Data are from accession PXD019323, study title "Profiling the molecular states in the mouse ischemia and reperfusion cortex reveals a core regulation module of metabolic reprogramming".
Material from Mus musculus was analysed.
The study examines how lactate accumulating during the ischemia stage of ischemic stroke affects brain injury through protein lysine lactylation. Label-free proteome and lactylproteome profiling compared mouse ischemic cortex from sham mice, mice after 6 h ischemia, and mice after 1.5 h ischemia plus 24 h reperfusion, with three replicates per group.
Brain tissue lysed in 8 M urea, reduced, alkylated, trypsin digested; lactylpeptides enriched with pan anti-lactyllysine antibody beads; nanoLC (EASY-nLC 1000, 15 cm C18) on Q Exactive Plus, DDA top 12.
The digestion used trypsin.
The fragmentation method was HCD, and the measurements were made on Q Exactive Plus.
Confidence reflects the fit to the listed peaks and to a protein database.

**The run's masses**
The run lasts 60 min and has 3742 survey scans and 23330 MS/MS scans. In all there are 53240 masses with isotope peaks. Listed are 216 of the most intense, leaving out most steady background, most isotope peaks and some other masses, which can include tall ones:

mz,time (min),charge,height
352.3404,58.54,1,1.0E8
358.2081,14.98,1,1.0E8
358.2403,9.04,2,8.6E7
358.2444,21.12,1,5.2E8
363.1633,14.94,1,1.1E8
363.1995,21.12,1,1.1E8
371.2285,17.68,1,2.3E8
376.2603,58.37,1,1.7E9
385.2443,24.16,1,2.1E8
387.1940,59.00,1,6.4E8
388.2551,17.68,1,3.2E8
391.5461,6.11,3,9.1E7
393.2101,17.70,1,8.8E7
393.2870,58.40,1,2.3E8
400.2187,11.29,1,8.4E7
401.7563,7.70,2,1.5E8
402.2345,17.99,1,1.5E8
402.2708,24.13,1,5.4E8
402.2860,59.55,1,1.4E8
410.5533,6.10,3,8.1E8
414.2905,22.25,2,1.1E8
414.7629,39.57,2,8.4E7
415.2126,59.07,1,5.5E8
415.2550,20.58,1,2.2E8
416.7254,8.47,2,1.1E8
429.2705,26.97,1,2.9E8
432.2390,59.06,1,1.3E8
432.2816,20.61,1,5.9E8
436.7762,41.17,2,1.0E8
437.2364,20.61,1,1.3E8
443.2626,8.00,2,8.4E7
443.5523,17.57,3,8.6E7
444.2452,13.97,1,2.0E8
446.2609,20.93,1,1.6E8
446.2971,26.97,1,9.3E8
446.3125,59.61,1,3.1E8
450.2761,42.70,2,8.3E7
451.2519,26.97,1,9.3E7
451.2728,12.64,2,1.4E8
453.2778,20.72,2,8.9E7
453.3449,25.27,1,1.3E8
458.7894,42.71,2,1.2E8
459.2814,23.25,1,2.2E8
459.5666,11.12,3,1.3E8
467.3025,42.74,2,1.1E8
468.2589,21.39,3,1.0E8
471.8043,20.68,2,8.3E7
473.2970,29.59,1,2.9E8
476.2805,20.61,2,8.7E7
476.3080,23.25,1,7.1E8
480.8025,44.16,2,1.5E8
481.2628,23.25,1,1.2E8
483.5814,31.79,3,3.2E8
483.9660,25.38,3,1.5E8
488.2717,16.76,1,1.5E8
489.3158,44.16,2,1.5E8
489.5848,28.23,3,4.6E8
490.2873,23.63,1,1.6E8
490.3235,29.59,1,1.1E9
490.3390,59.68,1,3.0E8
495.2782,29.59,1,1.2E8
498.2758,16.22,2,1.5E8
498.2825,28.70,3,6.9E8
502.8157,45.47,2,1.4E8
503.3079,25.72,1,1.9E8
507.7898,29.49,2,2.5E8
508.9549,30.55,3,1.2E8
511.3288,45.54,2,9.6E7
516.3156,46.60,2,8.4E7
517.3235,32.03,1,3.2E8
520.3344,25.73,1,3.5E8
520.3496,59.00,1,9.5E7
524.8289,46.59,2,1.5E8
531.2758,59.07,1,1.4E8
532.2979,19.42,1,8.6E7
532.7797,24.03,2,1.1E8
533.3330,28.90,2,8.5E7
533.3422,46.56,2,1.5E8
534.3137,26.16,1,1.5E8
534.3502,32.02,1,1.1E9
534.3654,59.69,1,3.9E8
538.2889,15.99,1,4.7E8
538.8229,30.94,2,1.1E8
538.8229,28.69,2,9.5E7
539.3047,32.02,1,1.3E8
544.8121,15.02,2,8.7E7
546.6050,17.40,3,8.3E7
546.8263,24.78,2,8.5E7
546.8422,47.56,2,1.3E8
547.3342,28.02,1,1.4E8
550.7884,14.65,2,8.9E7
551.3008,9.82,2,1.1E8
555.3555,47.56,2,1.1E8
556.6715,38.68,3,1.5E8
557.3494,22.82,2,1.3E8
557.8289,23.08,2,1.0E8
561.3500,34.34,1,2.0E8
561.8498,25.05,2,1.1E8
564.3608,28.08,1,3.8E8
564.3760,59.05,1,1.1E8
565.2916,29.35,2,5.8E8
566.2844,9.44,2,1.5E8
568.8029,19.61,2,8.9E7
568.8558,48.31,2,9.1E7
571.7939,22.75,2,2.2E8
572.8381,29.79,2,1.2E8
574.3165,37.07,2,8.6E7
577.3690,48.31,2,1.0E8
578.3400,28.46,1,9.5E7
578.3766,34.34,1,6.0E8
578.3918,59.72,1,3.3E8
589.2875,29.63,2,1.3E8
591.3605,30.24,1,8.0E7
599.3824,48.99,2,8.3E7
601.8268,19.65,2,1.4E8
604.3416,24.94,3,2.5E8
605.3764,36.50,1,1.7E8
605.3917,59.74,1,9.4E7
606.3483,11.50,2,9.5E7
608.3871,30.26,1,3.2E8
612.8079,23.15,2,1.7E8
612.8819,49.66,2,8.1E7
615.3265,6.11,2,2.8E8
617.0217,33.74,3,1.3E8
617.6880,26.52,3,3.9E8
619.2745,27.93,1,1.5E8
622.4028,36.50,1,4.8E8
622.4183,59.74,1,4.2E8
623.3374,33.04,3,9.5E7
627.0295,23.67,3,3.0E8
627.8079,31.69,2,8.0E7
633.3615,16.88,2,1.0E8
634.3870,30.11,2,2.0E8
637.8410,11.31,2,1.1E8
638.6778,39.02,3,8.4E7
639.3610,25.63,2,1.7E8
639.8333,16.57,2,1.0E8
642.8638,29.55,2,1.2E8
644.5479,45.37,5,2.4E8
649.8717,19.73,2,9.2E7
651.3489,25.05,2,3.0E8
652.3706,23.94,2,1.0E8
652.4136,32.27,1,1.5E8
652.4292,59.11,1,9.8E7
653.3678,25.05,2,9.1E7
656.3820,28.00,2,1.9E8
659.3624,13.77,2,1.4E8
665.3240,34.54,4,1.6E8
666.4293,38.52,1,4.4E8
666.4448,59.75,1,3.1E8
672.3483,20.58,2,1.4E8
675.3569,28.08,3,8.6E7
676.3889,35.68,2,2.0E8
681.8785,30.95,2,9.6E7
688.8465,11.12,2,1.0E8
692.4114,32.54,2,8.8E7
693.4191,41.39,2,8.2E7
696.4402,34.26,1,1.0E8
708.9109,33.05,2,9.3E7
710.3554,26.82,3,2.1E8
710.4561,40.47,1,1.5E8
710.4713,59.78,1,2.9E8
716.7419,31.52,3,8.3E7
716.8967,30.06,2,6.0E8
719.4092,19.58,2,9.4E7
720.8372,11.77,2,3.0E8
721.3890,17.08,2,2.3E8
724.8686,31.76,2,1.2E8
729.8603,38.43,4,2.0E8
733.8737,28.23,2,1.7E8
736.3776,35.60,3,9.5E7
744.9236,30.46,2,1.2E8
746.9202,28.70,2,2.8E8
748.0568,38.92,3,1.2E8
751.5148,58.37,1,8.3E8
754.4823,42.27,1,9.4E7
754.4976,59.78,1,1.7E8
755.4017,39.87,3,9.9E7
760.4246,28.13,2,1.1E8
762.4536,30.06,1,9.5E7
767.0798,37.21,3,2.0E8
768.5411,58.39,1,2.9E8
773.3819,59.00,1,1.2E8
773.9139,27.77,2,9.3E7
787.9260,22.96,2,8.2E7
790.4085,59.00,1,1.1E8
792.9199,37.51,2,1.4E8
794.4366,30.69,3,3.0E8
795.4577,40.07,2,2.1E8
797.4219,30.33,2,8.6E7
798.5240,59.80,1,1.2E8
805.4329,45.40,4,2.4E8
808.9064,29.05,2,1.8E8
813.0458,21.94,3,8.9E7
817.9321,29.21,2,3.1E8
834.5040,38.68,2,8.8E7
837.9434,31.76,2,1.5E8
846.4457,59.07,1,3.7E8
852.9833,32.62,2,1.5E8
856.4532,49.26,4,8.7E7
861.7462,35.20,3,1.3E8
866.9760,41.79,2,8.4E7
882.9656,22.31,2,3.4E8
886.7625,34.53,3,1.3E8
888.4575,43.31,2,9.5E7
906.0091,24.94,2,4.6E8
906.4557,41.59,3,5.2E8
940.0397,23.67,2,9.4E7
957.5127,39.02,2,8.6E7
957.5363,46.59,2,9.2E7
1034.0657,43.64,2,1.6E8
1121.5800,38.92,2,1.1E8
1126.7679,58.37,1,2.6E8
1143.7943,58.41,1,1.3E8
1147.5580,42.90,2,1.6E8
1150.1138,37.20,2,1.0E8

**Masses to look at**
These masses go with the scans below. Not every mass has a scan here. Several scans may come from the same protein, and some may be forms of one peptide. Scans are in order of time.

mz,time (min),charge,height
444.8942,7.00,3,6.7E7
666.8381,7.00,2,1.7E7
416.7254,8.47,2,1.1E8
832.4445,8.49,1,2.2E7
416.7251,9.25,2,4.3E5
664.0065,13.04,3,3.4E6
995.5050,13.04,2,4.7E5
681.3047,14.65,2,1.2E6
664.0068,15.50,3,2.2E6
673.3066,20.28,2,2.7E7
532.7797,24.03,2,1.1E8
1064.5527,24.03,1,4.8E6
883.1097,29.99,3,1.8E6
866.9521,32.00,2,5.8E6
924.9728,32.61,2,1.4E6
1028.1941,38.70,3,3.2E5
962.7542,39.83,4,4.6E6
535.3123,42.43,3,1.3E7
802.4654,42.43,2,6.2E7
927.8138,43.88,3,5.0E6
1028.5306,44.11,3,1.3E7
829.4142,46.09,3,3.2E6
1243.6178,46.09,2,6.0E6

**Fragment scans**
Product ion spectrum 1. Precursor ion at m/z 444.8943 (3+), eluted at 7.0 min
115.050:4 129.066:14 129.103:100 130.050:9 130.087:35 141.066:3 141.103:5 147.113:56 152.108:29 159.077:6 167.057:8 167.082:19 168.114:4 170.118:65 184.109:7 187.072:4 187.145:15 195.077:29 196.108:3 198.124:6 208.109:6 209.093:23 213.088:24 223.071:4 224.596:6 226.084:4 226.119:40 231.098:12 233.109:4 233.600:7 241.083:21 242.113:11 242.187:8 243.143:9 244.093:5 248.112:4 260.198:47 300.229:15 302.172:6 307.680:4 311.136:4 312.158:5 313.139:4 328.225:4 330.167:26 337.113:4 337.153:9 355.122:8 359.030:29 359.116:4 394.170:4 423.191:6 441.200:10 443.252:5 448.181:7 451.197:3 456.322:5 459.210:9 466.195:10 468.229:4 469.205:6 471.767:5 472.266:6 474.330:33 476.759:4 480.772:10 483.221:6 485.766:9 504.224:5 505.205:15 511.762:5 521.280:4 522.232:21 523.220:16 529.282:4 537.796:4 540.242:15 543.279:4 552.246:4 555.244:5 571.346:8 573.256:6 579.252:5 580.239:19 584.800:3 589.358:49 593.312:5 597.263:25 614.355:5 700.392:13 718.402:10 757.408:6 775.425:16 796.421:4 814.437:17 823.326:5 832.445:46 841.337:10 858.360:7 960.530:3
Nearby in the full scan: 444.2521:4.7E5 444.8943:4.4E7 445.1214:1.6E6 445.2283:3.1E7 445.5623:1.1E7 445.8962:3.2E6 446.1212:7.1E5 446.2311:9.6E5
Ion assignments:
- y1, 147.11
- y2, 260.20
- y3, 474.33
- y4, 589.36
- y5, 718.40
- y6, 775.43
- y7, 832.45
- y8(2+), 480.77
- y9(2+), 537.80
- y1-H2O, 129.10
- y1-NH3, 130.09
- y2-H2O, 242.19
- y3-H2O, 456.32
- y4-H2O, 571.35
- y5-H2O, 700.39
- y6-H2O, 757.41
- y7-H2O, 814.44
- y8-H2O(2+), 471.77
- y9-NH3(2+), 529.28
- y10-H2O(2+), 593.31
- b2-H2O, 241.08
- b3-H2O, 355.12
- b4-H2O, 483.22
- b4-H2O(2+), 242.11
- b5-H2O, 540.24
- b6-H2O, 597.26
- b8-H2O, 841.34
- a2, 231.10
- internal GGE-H2O, 226.08
- internal GGE, 244.09
- internal EDK(hib)-H2O, 441.20
- internal DK(hib)L, 443.25
- internal EDK(hib), 459.21
Sequence: EENKGGEDK(hib)LK - 0.90
Protein: 14-3-3 protein epsilon (Ywhae, P62259)

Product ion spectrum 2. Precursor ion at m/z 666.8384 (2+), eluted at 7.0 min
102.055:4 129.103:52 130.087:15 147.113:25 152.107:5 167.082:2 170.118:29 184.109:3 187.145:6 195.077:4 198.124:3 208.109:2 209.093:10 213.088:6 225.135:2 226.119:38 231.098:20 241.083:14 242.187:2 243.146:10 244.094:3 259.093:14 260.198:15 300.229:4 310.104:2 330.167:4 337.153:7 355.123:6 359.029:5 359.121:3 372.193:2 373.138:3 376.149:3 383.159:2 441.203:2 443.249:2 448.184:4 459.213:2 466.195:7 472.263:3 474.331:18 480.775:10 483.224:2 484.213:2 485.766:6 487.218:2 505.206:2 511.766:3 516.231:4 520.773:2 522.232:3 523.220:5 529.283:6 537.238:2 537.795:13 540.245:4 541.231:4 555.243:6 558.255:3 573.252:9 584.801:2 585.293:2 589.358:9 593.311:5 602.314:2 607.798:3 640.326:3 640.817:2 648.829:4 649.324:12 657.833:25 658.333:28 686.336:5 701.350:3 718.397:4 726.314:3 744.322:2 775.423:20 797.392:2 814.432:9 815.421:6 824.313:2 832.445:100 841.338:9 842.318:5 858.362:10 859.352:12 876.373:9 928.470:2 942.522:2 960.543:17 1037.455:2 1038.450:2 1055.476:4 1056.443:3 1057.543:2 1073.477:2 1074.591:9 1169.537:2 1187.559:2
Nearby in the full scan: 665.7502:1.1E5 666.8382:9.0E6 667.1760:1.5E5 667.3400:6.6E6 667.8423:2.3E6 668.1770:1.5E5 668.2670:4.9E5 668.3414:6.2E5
The same neutral mass as scan 1, at another charge and at about the same time. Shared peaks include that scan's y2, y3, y4, y5, y6, y7, y8(2+) and y9(2+).
Ion assignments:
- y1, 147.11
- y2, 260.20
- y3, 474.33
- y4, 589.36
- y5, 718.40
- y6, 775.42
- y7, 832.45
- y8, 960.54
- y8(2+), 480.78
- y9, 1074.59
- y9(2+), 537.80
- y10(2+), 602.31
- b2, 259.09
- b3, 373.14
- b5, 558.26
- b7, 744.32
- b8, 859.35
- b9, 1073.48
- b9(2+), 537.24
- y1-H2O, 129.10
- y1-NH3, 130.09
- y2-H2O, 242.19
- y7-H2O, 814.43
- y7-NH3, 815.42
- y8-H2O, 942.52
- y8-NH3(2+), 472.26
- y9-NH3(2+), 529.28
- y10-H2O(2+), 593.31
- b2-H2O, 241.08
- b3-H2O, 355.12
- b4-H2O, 483.22
- b5-H2O, 540.25
- b5-NH3, 541.23
- b7-H2O, 726.31
- b8-H2O, 841.34
- b8-NH3, 842.32
- b9-H2O, 1055.48
- b9-NH3, 1056.44
- b10-NH3, 1169.54
- a1, 102.06
- a2, 231.10
- precursor-H2O(2+), 657.83
- internal NK, 243.15
- internal EN, 244.09
- internal DK(hib), 330.17
- internal GGED, 359.12
- internal EDK(hib)-H2O, 441.20
- internal DK(hib)L, 443.25
- internal EDK(hib), 459.21
- internal GEDK(hib), 516.23
- precursor-H2O(2+) isotope, 658.33
Sequence: EENKGGEDK(hib)LK - 0.90
Protein: 14-3-3 protein epsilon (Ywhae, P62259)

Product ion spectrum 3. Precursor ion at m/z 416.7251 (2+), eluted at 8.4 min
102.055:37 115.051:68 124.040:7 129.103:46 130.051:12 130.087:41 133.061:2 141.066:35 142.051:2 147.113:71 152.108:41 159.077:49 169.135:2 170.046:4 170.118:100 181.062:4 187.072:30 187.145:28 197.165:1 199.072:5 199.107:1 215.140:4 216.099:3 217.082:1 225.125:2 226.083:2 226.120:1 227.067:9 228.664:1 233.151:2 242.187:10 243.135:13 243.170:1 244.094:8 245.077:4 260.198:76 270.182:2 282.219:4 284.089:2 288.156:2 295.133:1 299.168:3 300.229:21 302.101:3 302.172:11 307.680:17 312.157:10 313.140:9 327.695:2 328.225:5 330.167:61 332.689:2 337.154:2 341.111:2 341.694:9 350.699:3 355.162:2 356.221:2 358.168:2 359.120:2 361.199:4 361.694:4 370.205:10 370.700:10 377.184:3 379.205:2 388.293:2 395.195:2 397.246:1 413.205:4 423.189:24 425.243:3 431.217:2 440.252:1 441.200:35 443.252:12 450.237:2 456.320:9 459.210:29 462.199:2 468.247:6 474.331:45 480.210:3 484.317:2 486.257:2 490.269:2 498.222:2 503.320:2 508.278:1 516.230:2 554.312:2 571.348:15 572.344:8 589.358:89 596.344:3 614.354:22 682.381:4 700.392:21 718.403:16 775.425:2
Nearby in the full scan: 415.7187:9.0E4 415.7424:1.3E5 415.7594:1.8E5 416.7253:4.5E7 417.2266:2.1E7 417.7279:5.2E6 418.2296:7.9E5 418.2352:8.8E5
Relative to scan 1, the neutral mass is about 500.23 Da lighter. Recurring here: scan 1's y1, y2, y3, y4, y5 and y6.
Ion assignments:
- y1, 147.11
- y2, 260.20
- y3, 474.33
- y4, 589.36
- y5, 718.40
- y6, 775.43
- b2, 115.05
- b3, 244.09
- b4, 359.12
- y1-H2O, 129.10
- y1-NH3, 130.09
- y2-H2O, 242.19
- y2-NH3, 243.17
- y3-H2O, 456.32
- y4-H2O, 571.35
- y5-H2O, 700.39
- y5-H2O(2+), 350.70
- b3-H2O, 226.08
- b4-H2O, 341.11
- a3, 216.10
- internal GED-H2O, 284.09
- internal GED, 302.10
- internal EDK(hib)-H2O, 441.20
- internal DK(hib)L, 443.25
- internal EDK(hib), 459.21
- internal GEDK(hib), 516.23
- immonium E, 102.06
Sequence: GGEDK(hib)LK - 0.90
Protein: 14-3-3 protein epsilon (Ywhae, P62259)

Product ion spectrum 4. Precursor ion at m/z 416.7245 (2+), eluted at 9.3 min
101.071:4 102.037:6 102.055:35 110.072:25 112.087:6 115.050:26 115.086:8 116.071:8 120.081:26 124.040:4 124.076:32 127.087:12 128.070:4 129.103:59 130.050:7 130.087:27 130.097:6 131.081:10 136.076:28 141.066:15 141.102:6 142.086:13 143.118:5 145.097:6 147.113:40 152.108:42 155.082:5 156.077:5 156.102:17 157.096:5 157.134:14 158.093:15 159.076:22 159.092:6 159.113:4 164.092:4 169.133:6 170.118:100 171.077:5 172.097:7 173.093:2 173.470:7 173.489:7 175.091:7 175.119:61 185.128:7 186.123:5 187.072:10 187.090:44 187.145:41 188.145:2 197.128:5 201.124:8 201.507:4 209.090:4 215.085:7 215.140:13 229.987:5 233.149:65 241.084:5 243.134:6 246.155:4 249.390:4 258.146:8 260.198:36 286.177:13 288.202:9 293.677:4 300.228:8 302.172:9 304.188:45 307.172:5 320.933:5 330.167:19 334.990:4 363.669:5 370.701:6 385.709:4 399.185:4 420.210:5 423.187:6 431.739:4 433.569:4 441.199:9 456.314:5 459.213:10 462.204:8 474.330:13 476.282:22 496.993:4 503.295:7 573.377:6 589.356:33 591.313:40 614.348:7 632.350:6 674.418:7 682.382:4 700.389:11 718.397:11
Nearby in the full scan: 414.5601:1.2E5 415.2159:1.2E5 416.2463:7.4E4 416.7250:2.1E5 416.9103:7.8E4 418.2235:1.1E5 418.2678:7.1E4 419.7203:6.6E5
Ion assignments:
- y1, 147.11
- y2, 260.20
- y3, 474.33
- y4, 589.36
- y5, 718.40
- b2, 115.05
- y1-H2O, 129.10
- y1-NH3, 130.09
- y4-H2O(2+), 286.18
- y5-H2O, 700.39
- immonium E, 102.06
Sequence: GGEDK(hib)LK - 0.40
Protein: 14-3-3 protein epsilon (Ywhae, P62259), if the peptide is right

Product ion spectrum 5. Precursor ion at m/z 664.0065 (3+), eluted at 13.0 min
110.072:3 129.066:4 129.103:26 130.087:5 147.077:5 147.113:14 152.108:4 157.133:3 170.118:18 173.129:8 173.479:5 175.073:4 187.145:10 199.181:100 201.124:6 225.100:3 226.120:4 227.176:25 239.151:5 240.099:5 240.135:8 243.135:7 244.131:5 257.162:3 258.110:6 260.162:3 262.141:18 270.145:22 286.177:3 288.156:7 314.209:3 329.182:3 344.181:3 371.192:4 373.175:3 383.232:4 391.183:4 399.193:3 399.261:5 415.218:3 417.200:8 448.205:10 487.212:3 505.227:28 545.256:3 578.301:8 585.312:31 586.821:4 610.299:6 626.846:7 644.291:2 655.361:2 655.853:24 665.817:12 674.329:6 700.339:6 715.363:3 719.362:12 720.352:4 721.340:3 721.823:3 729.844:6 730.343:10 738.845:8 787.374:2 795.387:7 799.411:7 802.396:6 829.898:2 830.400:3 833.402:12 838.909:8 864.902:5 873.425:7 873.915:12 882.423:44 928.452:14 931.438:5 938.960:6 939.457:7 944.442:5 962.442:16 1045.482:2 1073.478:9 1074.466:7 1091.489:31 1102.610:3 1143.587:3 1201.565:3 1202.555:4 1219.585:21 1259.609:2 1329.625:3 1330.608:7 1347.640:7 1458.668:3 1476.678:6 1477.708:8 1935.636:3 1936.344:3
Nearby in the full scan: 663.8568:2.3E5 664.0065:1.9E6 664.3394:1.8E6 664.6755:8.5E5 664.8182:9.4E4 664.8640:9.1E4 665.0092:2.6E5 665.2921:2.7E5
Ion assignments:
- y1, 147.11
- y2, 262.14
- y3, 391.18
- y4, 448.21
- y5, 505.23
- y6, 719.36
- y7, 833.40
- y7(2+), 417.20
- y8, 962.44
- y9, 1091.49
- y10, 1219.59
- y10(2+), 610.30
- y11, 1347.64
- y11(2+), 674.33
- y12, 1476.68
- y12(2+), 738.85
- y13(2+), 795.39
- y14(2+), 838.91
- y15(2+), 882.42
- y16(2+), 938.96
- b2, 227.18
- b3, 314.21
- y1-H2O, 129.10
- y1-NH3, 130.09
- y2-H2O, 244.13
- y3-H2O, 373.18
- y5-H2O, 487.21
- y8-H2O, 944.44
- y9-H2O, 1073.48
- y9-NH3, 1074.47
- y10-H2O, 1201.57
- y10-NH3, 1202.56
- y11-H2O, 1329.63
- y11-NH3, 1330.61
- y11-NH3(2+), 665.82
- y12-H2O, 1458.67
- y12-H2O(2+), 729.84
- y14-H2O(2+), 829.90
- y14-NH3(2+), 830.40
- y15-H2O(2+), 873.43
- y15-NH3(2+), 873.92
- b4-H2O, 383.23
- a2, 199.18
- internal SS-CO, 147.08
- internal IS-CO, 173.13
- internal SS, 175.07
- internal IS, 201.12
- internal EQ-H2O, 240.10
- internal IE, 243.14
- internal QK, 257.16
- internal EQ, 258.11
- internal ISS-H2O, 270.15
- internal ISS, 288.16
- internal NK(hib), 329.18
- internal IEQ, 371.19
- y12-H2O(2+) isotope, 730.34
- y16(2+) isotope, 939.46
Sequence: IISSIEQKEENK(hib)GGEDK - 0.90
Protein: 14-3-3 protein epsilon (Ywhae, P62259)

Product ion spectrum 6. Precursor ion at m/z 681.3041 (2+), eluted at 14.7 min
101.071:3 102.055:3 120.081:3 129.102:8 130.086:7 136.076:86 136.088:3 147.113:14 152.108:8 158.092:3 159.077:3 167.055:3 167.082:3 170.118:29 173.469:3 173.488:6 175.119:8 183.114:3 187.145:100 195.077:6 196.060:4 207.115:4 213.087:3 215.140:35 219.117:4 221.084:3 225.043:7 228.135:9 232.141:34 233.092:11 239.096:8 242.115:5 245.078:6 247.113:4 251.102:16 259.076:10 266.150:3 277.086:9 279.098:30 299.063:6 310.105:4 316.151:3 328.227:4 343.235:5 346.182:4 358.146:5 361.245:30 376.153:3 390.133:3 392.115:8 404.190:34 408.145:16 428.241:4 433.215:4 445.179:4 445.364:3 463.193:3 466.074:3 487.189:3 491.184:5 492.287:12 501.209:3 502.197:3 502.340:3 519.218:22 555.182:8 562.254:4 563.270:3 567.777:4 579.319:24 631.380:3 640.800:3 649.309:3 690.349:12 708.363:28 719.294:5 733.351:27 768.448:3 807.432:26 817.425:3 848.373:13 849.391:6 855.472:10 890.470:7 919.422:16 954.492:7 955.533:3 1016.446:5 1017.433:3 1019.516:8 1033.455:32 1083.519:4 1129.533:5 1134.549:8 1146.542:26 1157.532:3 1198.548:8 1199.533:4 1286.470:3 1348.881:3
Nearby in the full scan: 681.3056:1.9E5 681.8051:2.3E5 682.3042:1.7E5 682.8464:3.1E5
Ion assignments:
- y1, 147.11
- y2, 361.25
- y3, 492.29
- y4, 579.32
- y5, 708.36
- y6, 807.43
- y8, 1083.52
- y9, 1198.55
- b2, 279.10
- b3, 408.15
- b4, 555.18
- y1-H2O, 129.10
- y1-NH3, 130.09
- y2-H2O, 343.24
- y5-H2O, 690.35
- y7-CH4SO, 890.47
- y8-CH4SO, 1019.52
- b3-H2O, 390.13
- b6-CH4SO, 719.29
- a2, 251.10
- precursor-CH4SO(2+), 649.31
- internal VES, 316.15
- internal EM(ox)V-H2O, 358.15
- internal EM(ox)V, 376.15
- internal DEM(ox), 392.12
- internal SMK(hib), 433.22
- internal DEM(ox)V, 491.18
- internal ESMK(hib), 562.25
- immonium E, 102.06
- immonium Y, 136.08
Sequence: YDEM(ox)VESMK(hib)K - 0.90
Protein: 14-3-3 protein epsilon (Ywhae, P62259)

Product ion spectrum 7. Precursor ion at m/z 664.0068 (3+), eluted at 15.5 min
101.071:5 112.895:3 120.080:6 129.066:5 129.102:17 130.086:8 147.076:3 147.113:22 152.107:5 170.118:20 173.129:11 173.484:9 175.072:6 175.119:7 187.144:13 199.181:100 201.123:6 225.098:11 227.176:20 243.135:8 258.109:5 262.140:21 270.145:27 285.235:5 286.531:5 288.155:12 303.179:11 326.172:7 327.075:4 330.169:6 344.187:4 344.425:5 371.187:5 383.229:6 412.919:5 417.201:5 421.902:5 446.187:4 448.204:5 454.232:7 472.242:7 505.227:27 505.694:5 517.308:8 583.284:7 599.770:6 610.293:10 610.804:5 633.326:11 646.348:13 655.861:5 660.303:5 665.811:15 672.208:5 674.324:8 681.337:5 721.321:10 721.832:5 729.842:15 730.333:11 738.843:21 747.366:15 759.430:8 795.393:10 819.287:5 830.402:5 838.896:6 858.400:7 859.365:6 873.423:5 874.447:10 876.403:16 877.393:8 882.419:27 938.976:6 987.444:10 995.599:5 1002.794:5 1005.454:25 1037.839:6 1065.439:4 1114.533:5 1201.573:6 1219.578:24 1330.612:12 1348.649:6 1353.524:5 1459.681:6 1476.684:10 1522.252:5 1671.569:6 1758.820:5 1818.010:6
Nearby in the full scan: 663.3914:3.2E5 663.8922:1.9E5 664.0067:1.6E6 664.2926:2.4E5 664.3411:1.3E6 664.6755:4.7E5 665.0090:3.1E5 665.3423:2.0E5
Same precursor as scan 5, but 3 min later. A modification may sit on another residue here, which would move the fragments between the two sites. Recurring here: that scan's y10(2+), y11(2+), y12, y12(2+), y13(2+), y14(2+), y15(2+) and y16(2+).
Ion assignments:
- y1, 147.11
- y2, 262.14
- y4, 448.20
- y5, 505.23
- y6, 633.33
- y7, 747.37
- y8, 876.40
- y9, 1005.45
- y10, 1219.58
- y10(2+), 610.29
- y11(2+), 674.32
- y12, 1476.68
- y12(2+), 738.84
- y13(2+), 795.39
- y14(2+), 838.90
- y15(2+), 882.42
- y16(2+), 938.98
- b2, 227.18
- y1-H2O, 129.10
- y1-NH3, 130.09
- y7-NH3, 730.33
- y8-H2O, 858.40
- y9-H2O, 987.44
- y10-H2O, 1201.57
- y11-NH3, 1330.61
- y11-NH3(2+), 665.81
- y12-NH3, 1459.68
- y12-H2O(2+), 729.84
- y14-NH3(2+), 830.40
- y15-H2O(2+), 873.42
- b4-H2O, 383.23
- a2, 199.18
- internal SS-CO, 147.08
- internal IS-CO, 173.13
- internal SS, 175.07
- internal IS, 201.12
- internal IE, 243.14
- internal EQ, 258.11
- internal ISS-H2O, 270.15
- internal ISS, 288.16
- internal SIE, 330.17
- internal SSIE, 417.20
- internal EQK(hib)-H2O, 454.23
- internal EQK(hib), 472.24
- immonium Q, 101.07
Sequence: IISSIEQK(hib)EENKGGEDK - 0.90
Protein: 14-3-3 protein epsilon (Ywhae, P62259)

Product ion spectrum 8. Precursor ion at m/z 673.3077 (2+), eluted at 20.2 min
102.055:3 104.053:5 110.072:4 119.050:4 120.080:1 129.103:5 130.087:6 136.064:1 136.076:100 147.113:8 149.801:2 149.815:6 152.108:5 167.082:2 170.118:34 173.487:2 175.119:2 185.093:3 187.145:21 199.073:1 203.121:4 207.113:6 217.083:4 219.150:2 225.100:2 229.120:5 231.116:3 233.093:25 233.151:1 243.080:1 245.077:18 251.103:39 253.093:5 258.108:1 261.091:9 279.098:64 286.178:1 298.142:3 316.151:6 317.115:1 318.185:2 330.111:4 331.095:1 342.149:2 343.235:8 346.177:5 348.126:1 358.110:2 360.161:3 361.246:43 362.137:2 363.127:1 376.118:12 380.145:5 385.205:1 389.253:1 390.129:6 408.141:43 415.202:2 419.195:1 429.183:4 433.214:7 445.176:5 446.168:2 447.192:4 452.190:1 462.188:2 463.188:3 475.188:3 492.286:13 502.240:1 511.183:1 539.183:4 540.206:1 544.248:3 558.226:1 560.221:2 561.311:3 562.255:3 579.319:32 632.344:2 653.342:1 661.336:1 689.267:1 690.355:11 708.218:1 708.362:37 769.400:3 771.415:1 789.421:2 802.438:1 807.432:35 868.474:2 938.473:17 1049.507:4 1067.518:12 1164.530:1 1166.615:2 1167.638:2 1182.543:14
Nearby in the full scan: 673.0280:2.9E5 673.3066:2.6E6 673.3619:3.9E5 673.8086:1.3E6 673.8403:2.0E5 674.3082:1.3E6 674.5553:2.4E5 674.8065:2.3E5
Against scan 6, this peptide measures about 15.99 Da lighter. The peaks in common include that scan's b2, b3, y1, y2, y3, y4, y5 and y6. Shifted by that mass: scan 6's b4 to 539.18, y8 to 1067.52, y9 to 1182.54.
Ion assignments:
- y1, 147.11
- y2, 361.25
- y3, 492.29
- y4, 579.32
- y5, 708.36
- y6, 807.43
- y7, 938.47
- y8, 1067.52
- y9, 1182.54
- b2, 279.10
- b3, 408.14
- b4, 539.18
- y1-H2O, 129.10
- y1-NH3, 130.09
- y2-H2O, 343.24
- y4-H2O, 561.31
- y5-H2O, 690.36
- y6-H2O, 789.42
- y8-H2O, 1049.51
- y9-H2O, 1164.53
- b2-H2O, 261.09
- b3-H2O, 390.13
- a2, 251.10
- a3, 380.15
- internal ES-H2O, 199.07
- internal MV-CO, 203.12
- internal ES, 217.08
- internal VE, 229.12
- internal MV, 231.12
- internal DE, 245.08
- internal VES-H2O, 298.14
- internal VES, 316.15
- internal ESM-H2O, 330.11
- internal EMV-H2O, 342.15
- internal ESM, 348.13
- internal DEM-H2O, 358.11
- internal EMV, 360.16
- internal DEM, 376.12
- internal SMK(hib)-H2O, 415.20
- internal SMK(hib), 433.21
- internal MVES, 447.19
- internal DEMV, 475.19
- internal ESMK(hib), 562.26
- immonium E, 102.06
- immonium M, 104.05
- immonium Y, 136.08
Sequence: YDEMVESMK(hib)K - 0.90
Protein: 14-3-3 protein epsilon (Ywhae, P62259)

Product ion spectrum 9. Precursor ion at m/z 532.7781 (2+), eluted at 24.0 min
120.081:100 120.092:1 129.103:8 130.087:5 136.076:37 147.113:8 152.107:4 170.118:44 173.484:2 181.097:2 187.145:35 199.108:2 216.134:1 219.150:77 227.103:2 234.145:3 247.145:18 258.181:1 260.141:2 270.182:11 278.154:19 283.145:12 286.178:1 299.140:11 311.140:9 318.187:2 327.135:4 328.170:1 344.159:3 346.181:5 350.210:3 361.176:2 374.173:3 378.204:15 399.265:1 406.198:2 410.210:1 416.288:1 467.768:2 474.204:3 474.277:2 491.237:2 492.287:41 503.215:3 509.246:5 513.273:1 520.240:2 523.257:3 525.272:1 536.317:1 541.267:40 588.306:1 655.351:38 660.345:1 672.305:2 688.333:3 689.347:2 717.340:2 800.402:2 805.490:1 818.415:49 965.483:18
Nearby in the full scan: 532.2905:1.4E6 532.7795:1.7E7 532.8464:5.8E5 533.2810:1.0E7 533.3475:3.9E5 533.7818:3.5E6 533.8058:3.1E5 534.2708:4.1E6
Ion assignments:
- y1, 147.11
- y2, 278.15
- y3, 492.29
- y4, 655.35
- y5, 818.42
- y6, 965.48
- b2, 247.15
- b3, 410.21
- y1-H2O, 129.10
- y1-NH3, 130.09
- y2-H2O, 260.14
- y3-H2O, 474.28
- a2, 219.15
- internal FY-CO, 283.15
- internal YY-CO, 299.14
- internal FY, 311.14
- internal K(hib)M-CO, 318.19
- internal YY, 327.14
- internal K(hib)M, 346.18
- internal YK(hib)-CO, 350.21
- internal YK(hib), 378.20
- internal FYY, 474.20
- internal YK(hib)M, 509.25
- internal YYK(hib), 541.27
- internal YYK(hib)M, 672.31
- internal FYYK(hib), 688.33
- immonium F, 120.08
- immonium Y, 136.08
Sequence: VFYYK(hib)MK - 0.90
Protein: 14-3-3 protein epsilon (Ywhae, P62259)

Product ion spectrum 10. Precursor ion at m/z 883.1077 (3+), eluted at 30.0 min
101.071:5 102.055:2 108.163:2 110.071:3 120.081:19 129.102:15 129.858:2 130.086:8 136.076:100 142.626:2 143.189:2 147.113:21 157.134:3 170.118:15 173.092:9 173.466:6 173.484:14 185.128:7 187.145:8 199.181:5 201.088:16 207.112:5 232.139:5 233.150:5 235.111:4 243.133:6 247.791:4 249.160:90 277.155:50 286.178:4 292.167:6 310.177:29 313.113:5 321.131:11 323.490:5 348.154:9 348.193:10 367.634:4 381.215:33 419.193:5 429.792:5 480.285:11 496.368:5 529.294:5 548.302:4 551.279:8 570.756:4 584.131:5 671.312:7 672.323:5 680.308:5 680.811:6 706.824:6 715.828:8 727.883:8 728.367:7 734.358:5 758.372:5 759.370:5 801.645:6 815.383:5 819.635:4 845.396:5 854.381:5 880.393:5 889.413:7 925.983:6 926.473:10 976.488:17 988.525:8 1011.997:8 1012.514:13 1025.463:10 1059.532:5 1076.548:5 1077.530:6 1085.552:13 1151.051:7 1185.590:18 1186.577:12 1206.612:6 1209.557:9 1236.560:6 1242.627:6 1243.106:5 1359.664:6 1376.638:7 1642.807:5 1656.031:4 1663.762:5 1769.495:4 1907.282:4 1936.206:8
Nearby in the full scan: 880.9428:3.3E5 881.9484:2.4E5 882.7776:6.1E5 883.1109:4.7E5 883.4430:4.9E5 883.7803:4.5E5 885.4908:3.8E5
Ion assignments:
- y1, 147.11
- y2, 310.18
- y3, 381.22
- y4, 480.29
- y16(2+), 925.98
- y17(2+), 976.49
- y18(2+), 1012.00
- y19(2+), 1085.55
- y21(2+), 1185.59
- b2, 277.16
- b3, 348.19
- y1-H2O, 129.10
- y1-NH3, 130.09
- y2-H2O, 292.17
- y19-H2O(2+), 1076.55
- a2, 249.16
- internal LA-CO, 157.13
- internal AT, 173.09
- internal LA, 185.13
- internal AE, 201.09
- internal AEF, 348.15
- internal AEFA, 419.19
- immonium E, 102.06
- immonium F, 120.08
- immonium Y, 136.08
Sequence: YLAEFATGNDRK(hib)EAAENSLVAYK with an M+1 precursor - 0.40
Protein: 14-3-3 protein epsilon (Ywhae, P62259), if the peptide is right

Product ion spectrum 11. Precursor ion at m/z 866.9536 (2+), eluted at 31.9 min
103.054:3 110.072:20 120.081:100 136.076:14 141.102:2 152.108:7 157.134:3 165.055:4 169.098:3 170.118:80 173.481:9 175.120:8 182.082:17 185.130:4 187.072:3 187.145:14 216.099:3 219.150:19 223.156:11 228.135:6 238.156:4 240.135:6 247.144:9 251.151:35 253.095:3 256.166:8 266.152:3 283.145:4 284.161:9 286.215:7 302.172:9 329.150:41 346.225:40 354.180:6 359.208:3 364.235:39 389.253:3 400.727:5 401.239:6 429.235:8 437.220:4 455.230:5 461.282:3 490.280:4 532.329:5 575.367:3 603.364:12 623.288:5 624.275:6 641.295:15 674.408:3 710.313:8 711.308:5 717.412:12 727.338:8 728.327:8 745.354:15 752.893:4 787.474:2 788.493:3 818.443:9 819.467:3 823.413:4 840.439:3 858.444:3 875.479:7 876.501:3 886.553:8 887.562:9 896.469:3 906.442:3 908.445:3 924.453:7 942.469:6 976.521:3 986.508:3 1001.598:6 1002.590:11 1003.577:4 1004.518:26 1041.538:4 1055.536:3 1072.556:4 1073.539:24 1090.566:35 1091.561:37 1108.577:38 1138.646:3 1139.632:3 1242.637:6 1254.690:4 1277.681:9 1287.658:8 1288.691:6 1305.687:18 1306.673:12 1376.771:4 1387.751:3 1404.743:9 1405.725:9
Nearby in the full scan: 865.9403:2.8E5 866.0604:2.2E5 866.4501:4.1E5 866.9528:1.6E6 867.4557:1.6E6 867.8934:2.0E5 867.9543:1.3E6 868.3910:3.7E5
Ion assignments:
- y1, 182.08
- y2, 329.15
- b2, 251.15
- b3, 364.24
- b4, 461.28
- b5, 532.33
- b6, 603.36
- b7, 717.41
- b7(2+), 359.21
- b8, 818.44
- b9, 875.48
- b10, 1004.52
- b11, 1091.56
- b12, 1305.69
- b13, 1404.74
- b3-H2O, 346.23
- b8-H2O(2+), 400.73
- b9-H2O(2+), 429.24
- b10-H2O, 986.51
- b11-H2O, 1073.54
- b12-H2O, 1287.66
- a2, 223.16
- a6, 575.37
- a10, 976.52
- a12, 1277.68
- precursor-NH3(2+), 858.44
- internal PA-CO, 141.10
- internal PA, 169.10
- internal GE, 187.07
- internal NT, 216.10
- internal VF-CO, 219.15
- internal PAA, 240.14
- internal VF, 247.14
- internal SK(hib)-H2O, 284.16
- internal SK(hib), 302.17
- internal PAAN, 354.18
- internal SK(hib)V, 401.24
- immonium H, 110.07
- immonium F, 120.08
- immonium Y, 136.08
Sequence: HLIPAANTGESK(hib)VFY - 0.90
Protein: 14-3-3 protein epsilon (Ywhae, P62259)

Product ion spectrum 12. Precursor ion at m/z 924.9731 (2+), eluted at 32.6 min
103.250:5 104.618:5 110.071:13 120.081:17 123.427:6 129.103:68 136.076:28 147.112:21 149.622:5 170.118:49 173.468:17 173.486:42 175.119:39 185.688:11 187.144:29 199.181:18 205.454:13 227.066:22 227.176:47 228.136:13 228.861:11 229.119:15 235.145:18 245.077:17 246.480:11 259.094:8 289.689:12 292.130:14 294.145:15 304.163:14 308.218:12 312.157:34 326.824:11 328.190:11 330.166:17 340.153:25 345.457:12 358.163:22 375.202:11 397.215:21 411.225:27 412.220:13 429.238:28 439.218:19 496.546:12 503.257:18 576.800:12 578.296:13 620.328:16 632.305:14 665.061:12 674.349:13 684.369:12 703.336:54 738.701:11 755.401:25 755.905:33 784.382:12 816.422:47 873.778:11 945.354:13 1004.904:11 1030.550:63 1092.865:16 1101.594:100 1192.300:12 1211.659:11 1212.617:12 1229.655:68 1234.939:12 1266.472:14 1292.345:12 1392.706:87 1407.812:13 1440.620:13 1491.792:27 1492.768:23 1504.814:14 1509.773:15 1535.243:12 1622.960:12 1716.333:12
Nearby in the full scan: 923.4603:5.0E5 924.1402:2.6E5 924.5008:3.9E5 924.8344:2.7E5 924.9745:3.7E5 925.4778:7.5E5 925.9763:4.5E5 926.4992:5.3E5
Ion assignments:
- y1, 175.12
- y2, 304.16
- y3, 375.20
- y4, 503.26
- y5, 632.31
- y6, 703.34
- y7, 816.42
- y8, 1030.55
- y9, 1101.59
- y10, 1229.66
- y11, 1392.71
- y12, 1491.79
- b2, 245.08
- b3, 358.16
- y10-H2O, 1211.66
- y10-NH3, 1212.62
- b2-H2O, 227.07
- b3-H2O, 340.15
- b4-H2O, 439.22
- a3, 330.17
- internal DL, 229.12
- internal YQ, 292.13
- internal DLV, 328.19
- immonium Y, 136.08
Sequence: EDLVYQAK(hib)LAEQAER - 0.90
Protein: 14-3-3 protein epsilon (Ywhae, P62259)

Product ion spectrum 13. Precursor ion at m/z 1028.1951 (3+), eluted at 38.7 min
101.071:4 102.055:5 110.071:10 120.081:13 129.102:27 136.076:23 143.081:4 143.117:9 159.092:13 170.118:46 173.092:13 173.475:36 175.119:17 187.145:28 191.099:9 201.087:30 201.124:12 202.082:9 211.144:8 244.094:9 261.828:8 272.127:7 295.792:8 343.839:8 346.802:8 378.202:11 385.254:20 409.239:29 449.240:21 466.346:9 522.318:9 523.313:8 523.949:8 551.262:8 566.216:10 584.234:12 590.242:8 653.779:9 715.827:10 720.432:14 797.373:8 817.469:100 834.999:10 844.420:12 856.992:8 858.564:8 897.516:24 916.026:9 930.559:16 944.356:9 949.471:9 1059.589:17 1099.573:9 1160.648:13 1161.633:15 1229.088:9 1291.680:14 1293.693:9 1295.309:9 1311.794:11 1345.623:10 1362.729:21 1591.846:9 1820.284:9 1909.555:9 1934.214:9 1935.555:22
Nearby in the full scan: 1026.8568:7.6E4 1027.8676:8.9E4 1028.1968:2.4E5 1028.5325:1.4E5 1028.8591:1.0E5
Ion assignments:
- y1, 175.12
- y3, 385.25
- y4, 522.32
- y7, 817.47
- y7(2+), 409.24
- y8, 930.56
- y9, 1059.59
- y10, 1160.65
- y11, 1291.68
- y12, 1362.73
- b2, 201.09
- b3, 272.13
- b6-H2O, 584.23
- b8-NH3, 797.37
- a1, 102.06
- a2, 173.09
- internal AYK(hib), 449.24
- immonium H, 110.07
- immonium Y, 136.08
Sequence: EAAENSLVAYK(hib)AASDIAMTELPPTHPIR with an M+1 precursor - 0.40
Protein: 14-3-3 protein epsilon (Ywhae, P62259), if the peptide is right

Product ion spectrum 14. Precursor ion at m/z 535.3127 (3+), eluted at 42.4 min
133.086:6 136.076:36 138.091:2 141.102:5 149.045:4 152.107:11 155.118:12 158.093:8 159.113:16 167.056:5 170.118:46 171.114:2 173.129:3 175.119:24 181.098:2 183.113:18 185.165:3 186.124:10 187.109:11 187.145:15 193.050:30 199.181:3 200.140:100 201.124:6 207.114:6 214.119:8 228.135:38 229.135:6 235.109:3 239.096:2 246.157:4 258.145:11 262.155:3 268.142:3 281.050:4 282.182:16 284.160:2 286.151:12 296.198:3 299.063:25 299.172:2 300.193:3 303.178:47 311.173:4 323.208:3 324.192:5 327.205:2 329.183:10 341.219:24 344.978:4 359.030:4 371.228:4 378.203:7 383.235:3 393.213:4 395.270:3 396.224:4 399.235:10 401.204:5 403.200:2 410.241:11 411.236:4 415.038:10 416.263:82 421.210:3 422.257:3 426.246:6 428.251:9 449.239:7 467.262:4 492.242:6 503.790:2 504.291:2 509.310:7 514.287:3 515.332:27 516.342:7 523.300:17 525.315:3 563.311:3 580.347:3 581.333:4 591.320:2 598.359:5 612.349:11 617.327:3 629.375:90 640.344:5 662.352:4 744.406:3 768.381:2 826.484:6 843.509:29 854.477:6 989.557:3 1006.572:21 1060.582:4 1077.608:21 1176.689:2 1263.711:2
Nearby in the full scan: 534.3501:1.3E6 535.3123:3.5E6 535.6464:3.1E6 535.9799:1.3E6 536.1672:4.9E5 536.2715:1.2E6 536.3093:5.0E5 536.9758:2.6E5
Ion assignments:
- y1, 175.12
- y2, 246.16
- y3, 303.18
- y4, 416.26
- y5, 515.33
- y6, 629.38
- y7, 843.51
- y7(2+), 422.26
- y8, 1006.57
- y8(2+), 503.79
- y9, 1077.61
- y11, 1263.71
- b2, 228.14
- b3, 341.22
- b4, 428.25
- b6, 598.36
- y1-NH3, 158.09
- y3-NH3, 286.15
- y4-NH3, 399.24
- y6-NH3, 612.35
- y7-NH3, 826.48
- y9-NH3, 1060.58
- b3-H2O, 323.21
- b3-NH3, 324.19
- b4-H2O, 410.24
- b5-H2O, 509.31
- b6-H2O, 580.35
- b6-NH3, 581.33
- a2, 200.14
- internal SV-CO, 159.11
- internal VA, 171.11
- internal LS-CO, 173.13
- internal LS-H2O, 183.11
- internal NV-CO, 186.12
- internal SV, 187.11
- internal LS, 201.12
- internal AY-CO, 207.11
- internal NV, 214.12
- internal AY, 235.11
- internal SVA, 258.15
- internal LSV-H2O, 282.18
- internal LSV, 300.19
- internal NVI, 327.21
- internal K(hib)N, 329.18
- internal LSVA, 371.23
- internal YK(hib), 378.20
- internal SVAY, 421.21
- internal AYK(hib), 449.24
- internal YK(hib)NV, 591.32
- immonium Y, 136.08
- y8(2+) isotope, 504.29
Sequence: NLLSVAYK(hib)NVIGAR - 0.90
Protein: 14-3-3 protein epsilon (Ywhae, P62259)

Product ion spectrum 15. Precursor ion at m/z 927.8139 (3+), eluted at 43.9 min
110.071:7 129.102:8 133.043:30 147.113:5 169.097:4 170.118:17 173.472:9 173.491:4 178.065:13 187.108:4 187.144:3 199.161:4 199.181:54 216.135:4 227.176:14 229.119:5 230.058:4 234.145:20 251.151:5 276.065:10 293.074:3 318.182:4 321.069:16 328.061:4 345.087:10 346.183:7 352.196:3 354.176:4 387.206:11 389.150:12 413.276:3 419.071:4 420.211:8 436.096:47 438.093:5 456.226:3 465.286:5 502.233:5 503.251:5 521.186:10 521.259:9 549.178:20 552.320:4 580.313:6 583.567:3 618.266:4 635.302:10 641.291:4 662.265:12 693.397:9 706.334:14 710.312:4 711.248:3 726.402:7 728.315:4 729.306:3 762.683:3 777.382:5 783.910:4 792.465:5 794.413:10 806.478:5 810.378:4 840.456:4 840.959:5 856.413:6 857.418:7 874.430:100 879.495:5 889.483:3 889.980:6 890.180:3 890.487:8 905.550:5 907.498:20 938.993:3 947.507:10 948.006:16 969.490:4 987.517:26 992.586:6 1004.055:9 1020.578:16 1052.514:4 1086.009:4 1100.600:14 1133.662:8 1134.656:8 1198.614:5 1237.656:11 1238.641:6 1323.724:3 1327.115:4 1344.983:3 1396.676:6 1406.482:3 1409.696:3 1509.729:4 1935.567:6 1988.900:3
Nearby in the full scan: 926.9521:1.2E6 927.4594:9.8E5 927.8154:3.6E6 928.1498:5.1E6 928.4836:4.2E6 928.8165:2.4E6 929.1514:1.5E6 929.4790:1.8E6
Ion assignments:
- y1, 147.11
- y2, 234.15
- y4, 420.21
- y5, 521.26
- y6, 635.30
- y7, 706.33
- y8, 777.38
- y9, 874.43
- y10, 987.52
- y11, 1100.60
- y12, 1237.66
- y13(2+), 726.40
- y14(2+), 783.91
- y15(2+), 840.46
- y16(2+), 889.98
- y17(2+), 947.51
- y18(2+), 1004.06
- b2, 227.18
- b3, 387.21
- b5, 662.27
- y1-H2O, 129.10
- y2-H2O, 216.14
- y5-H2O, 503.25
- y6-NH3, 618.27
- y9-H2O, 856.41
- y10-H2O, 969.49
- y17-NH3(2+), 938.99
- a2, 199.18
- internal PA, 169.10
- internal DI, 229.12
- internal HL, 251.15
- internal C(cam)D, 276.07
- internal C(cam)C(cam)-CO, 293.07
- internal C(cam)C(cam), 321.07
- internal PAAN, 354.18
- internal C(cam)DI, 389.15
- internal C(cam)C(cam)D, 436.10
- internal K(hib)HL, 465.29
- internal C(cam)DIL, 502.23
- internal IC(cam)C(cam)D, 549.18
- internal LDK(hib)H, 580.31
- immonium H, 110.07
- immonium C(cam), 133.04
- y15(2+) isotope, 840.96
- y16(2+) isotope, 890.49
- y17(2+) isotope, 948.01
Sequence: LIC(cam)C(cam)DILDVLDK(hib)HLIPAANTGESK - 0.90
Protein: 14-3-3 protein epsilon (Ywhae, P62259)

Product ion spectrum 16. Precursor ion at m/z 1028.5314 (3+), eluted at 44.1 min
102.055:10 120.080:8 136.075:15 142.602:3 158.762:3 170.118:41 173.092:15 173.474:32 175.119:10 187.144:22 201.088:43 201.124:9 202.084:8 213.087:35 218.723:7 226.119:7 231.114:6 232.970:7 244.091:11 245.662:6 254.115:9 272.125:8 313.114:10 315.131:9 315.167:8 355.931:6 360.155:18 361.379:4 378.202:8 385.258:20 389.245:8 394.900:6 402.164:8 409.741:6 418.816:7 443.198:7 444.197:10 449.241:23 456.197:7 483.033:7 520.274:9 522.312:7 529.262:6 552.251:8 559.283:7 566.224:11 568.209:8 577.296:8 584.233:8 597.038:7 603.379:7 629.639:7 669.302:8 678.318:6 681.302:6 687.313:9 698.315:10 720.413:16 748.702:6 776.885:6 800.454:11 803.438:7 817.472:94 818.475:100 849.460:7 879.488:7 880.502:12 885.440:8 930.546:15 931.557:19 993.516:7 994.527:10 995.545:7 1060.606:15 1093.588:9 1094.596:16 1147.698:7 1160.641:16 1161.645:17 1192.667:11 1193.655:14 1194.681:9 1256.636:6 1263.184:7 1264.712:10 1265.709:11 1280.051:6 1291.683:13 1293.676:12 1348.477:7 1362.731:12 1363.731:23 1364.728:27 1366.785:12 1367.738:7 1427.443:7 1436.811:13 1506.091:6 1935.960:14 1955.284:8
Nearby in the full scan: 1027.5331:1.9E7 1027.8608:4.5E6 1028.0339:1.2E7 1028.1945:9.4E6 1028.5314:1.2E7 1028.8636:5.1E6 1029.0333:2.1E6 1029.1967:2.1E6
Ion assignments:
- y1, 175.12
- y3, 385.26
- y4, 522.31
- y6, 720.41
- y7, 817.47
- y8, 930.55
- y10, 1160.64
- y11, 1291.68
- y12, 1362.73
- b2, 201.09
- b3, 272.13
- b9, 885.44
- y7-NH3, 800.45
- b3-H2O, 254.12
- b6-H2O, 584.23
- a1, 102.06
- a2, 173.09
- internal AEN, 315.13
- internal NSL, 315.17
- internal AENS, 402.16
- internal AYK(hib), 449.24
- internal AYK(hib)A, 520.27
- immonium Y, 136.08
- y7 isotope, 818.48
- y8 isotope, 931.56
- y10 isotope, 1161.65
- y12 isotope, 1363.73
- y12 2nd isotope, 1364.73
Sequence: EAAENSLVAYK(hib)AASDIAMTELPPTHPIR with an M+2 precursor - 0.40
Protein: 14-3-3 protein epsilon (Ywhae, P62259), if the peptide is right

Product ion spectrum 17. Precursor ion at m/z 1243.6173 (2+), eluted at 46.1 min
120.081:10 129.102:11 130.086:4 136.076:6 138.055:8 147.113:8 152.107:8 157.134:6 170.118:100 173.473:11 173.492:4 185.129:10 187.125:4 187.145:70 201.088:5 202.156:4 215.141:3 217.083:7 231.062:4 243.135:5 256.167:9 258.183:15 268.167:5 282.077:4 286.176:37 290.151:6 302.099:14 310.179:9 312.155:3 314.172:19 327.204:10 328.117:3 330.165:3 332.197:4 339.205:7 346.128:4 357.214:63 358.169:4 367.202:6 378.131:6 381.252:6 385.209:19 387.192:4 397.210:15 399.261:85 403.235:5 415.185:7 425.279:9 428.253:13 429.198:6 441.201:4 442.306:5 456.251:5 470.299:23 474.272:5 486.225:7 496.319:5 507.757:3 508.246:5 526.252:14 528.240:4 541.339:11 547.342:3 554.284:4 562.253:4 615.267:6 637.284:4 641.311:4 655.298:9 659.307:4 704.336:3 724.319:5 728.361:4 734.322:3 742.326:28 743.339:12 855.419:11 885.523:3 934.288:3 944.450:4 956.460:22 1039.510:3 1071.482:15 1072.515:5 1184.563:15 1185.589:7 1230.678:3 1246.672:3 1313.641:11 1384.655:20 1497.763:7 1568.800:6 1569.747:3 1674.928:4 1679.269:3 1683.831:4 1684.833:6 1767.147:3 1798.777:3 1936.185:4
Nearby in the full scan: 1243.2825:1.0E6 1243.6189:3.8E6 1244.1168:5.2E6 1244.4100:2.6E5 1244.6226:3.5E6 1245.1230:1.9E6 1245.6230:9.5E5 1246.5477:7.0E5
Ion assignments:
- y1, 147.11
- y2, 310.18
- y3, 397.21
- y4, 526.25
- y5, 655.30
- y6, 742.33
- y7, 855.42
- y8, 956.46
- y9, 1071.48
- y10, 1184.56
- y12, 1384.66
- b2, 185.13
- b3, 399.26
- b4, 470.30
- b5, 541.34
- y1-H2O, 129.10
- y1-NH3, 130.09
- y4-H2O, 508.25
- y5-H2O, 637.28
- y6-H2O, 724.32
- b3-H2O, 381.25
- a2, 157.13
- a4, 442.31
- internal AIA, 256.17
- internal AAF, 290.15
- internal DDA, 302.10
- internal LDT-H2O, 312.16
- internal IAE, 314.17
- internal SEE-H2O, 328.12
- internal LDT, 330.17
- internal SEE, 346.13
- internal AK(hib)A, 357.21
- internal FDD, 378.13
- internal AIAE, 385.21
- internal DDAI, 415.19
- internal AK(hib)AA, 428.25
- internal AELD, 429.20
- immonium F, 120.08
- immonium Y, 136.08
Sequence: LAK(hib)AAFDDAIAELDTLSEESYK - 0.90
Protein: 14-3-3 protein epsilon (Ywhae, P62259)

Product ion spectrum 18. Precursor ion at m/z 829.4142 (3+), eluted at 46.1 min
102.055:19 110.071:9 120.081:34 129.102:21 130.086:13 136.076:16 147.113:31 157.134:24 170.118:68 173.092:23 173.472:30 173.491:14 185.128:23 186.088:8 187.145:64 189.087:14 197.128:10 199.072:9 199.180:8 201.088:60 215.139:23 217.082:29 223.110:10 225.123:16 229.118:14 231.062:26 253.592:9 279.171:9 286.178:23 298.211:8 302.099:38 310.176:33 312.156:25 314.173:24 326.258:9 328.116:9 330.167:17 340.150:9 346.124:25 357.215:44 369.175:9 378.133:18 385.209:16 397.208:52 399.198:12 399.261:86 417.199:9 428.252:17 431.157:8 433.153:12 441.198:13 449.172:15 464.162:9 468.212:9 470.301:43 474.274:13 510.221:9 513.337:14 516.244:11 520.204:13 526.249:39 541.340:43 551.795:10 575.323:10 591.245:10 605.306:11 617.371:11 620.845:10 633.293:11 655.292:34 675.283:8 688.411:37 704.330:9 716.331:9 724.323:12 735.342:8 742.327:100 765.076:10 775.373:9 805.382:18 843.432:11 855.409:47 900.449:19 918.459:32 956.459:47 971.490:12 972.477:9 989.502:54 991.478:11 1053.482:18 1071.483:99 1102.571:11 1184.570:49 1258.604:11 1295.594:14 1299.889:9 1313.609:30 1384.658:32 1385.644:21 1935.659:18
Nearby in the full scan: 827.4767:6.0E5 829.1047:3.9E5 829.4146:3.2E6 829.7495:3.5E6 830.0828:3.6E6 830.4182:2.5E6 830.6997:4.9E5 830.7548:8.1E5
Same neutral mass as scan 17, at another charge and at about the same time. Shared peaks include scan 17's y4, y5, y6, y7, y8, y9, y10 and y12.
Ion assignments:
- y1, 147.11
- y2, 310.18
- y3, 397.21
- y4, 526.25
- y5, 655.29
- y6, 742.33
- y7, 855.41
- y8, 956.46
- y9, 1071.48
- y10, 1184.57
- y11, 1313.61
- y12, 1384.66
- b2, 185.13
- b3, 399.26
- b4, 470.30
- b5, 541.34
- b6, 688.41
- b8, 918.46
- b9, 989.50
- b10, 1102.57
- b10(2+), 551.80
- y1-H2O, 129.10
- y1-NH3, 130.09
- y6-H2O, 724.32
- y9-H2O, 1053.48
- y11-H2O, 1295.59
- b8-H2O, 900.45
- b9-H2O, 971.49
- b9-NH3, 972.48
- a2, 157.13
- a5, 513.34
- internal AE-CO, 173.09
- internal TL-CO, 187.15
- internal DT-CO, 189.09
- internal TL-H2O, 197.13
- internal DT-H2O, 199.07
- internal AE, 201.09
- internal TL, 215.14
- internal DT, 217.08
- internal LD, 229.12
- internal DD, 231.06
- internal AK(hib), 286.18
- internal DDA, 302.10
- internal LDT-H2O, 312.16
- internal IAE, 314.17
- internal SEE-H2O, 328.12
- internal LDT, 330.17
- internal SEE, 346.12
- internal AK(hib)A, 357.22
- internal FDD, 378.13
- internal AIAE, 385.21
- internal DTLS, 417.20
- internal AK(hib)AA, 428.25
- immonium E, 102.06
- immonium F, 120.08
- immonium Y, 136.08
Sequence: LAK(hib)AAFDDAIAELDTLSEESYK - 0.90
Protein: 14-3-3 protein epsilon (Ywhae, P62259)

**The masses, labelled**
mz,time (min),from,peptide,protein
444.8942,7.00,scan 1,EENKGGEDK(hib)LK,Ywhae
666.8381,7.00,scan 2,EENKGGEDK(hib)LK,Ywhae
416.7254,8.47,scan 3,GGEDK(hib)LK,Ywhae
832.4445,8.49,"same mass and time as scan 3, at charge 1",GGEDK(hib)LK,Ywhae
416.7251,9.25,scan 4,GGEDK(hib)LK (only a guess),"Ywhae, if the peptide is right"
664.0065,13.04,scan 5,IISSIEQKEENK(hib)GGEDK,Ywhae
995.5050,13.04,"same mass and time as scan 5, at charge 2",IISSIEQKEENK(hib)GGEDK,Ywhae
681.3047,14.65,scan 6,YDEM(ox)VESMK(hib)K,Ywhae
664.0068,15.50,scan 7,IISSIEQK(hib)EENKGGEDK,Ywhae
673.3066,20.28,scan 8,YDEMVESMK(hib)K,Ywhae
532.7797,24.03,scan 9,VFYYK(hib)MK,Ywhae
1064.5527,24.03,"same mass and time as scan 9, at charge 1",VFYYK(hib)MK,Ywhae
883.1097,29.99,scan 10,YLAEFATGNDRK(hib)EAAENSLVAYK with an M+1 precursor (only a guess),"Ywhae, if the peptide is right"
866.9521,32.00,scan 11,HLIPAANTGESK(hib)VFY,Ywhae
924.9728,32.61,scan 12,EDLVYQAK(hib)LAEQAER,Ywhae
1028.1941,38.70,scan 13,EAAENSLVAYK(hib)AASDIAMTELPPTHPIR with an M+1 precursor (only a guess),"Ywhae, if the peptide is right"
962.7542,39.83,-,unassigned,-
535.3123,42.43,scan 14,NLLSVAYK(hib)NVIGAR,Ywhae
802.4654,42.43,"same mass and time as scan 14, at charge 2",NLLSVAYK(hib)NVIGAR,Ywhae
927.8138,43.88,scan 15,LIC(cam)C(cam)DILDVLDK(hib)HLIPAANTGESK,Ywhae
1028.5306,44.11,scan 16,EAAENSLVAYK(hib)AASDIAMTELPPTHPIR with an M+2 precursor (only a guess),"Ywhae, if the peptide is right"
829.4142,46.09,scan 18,LAK(hib)AAFDDAIAELDTLSEESYK,Ywhae
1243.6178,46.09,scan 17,LAK(hib)AAFDDAIAELDTLSEESYK,Ywhae

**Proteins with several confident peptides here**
- Scans 1, 2, 3, 5, 6, 7, 8, 9, 11, 12, 14, 15, 17 and 18: 10 peptides of 14-3-3 protein epsilon (Ywhae, P62259). These scans cover residues 5-29, 43-56, 62-80, 95-125 and 194-215 of its 255 residues. Scans 4, 10, 13 and 16 may belong here too.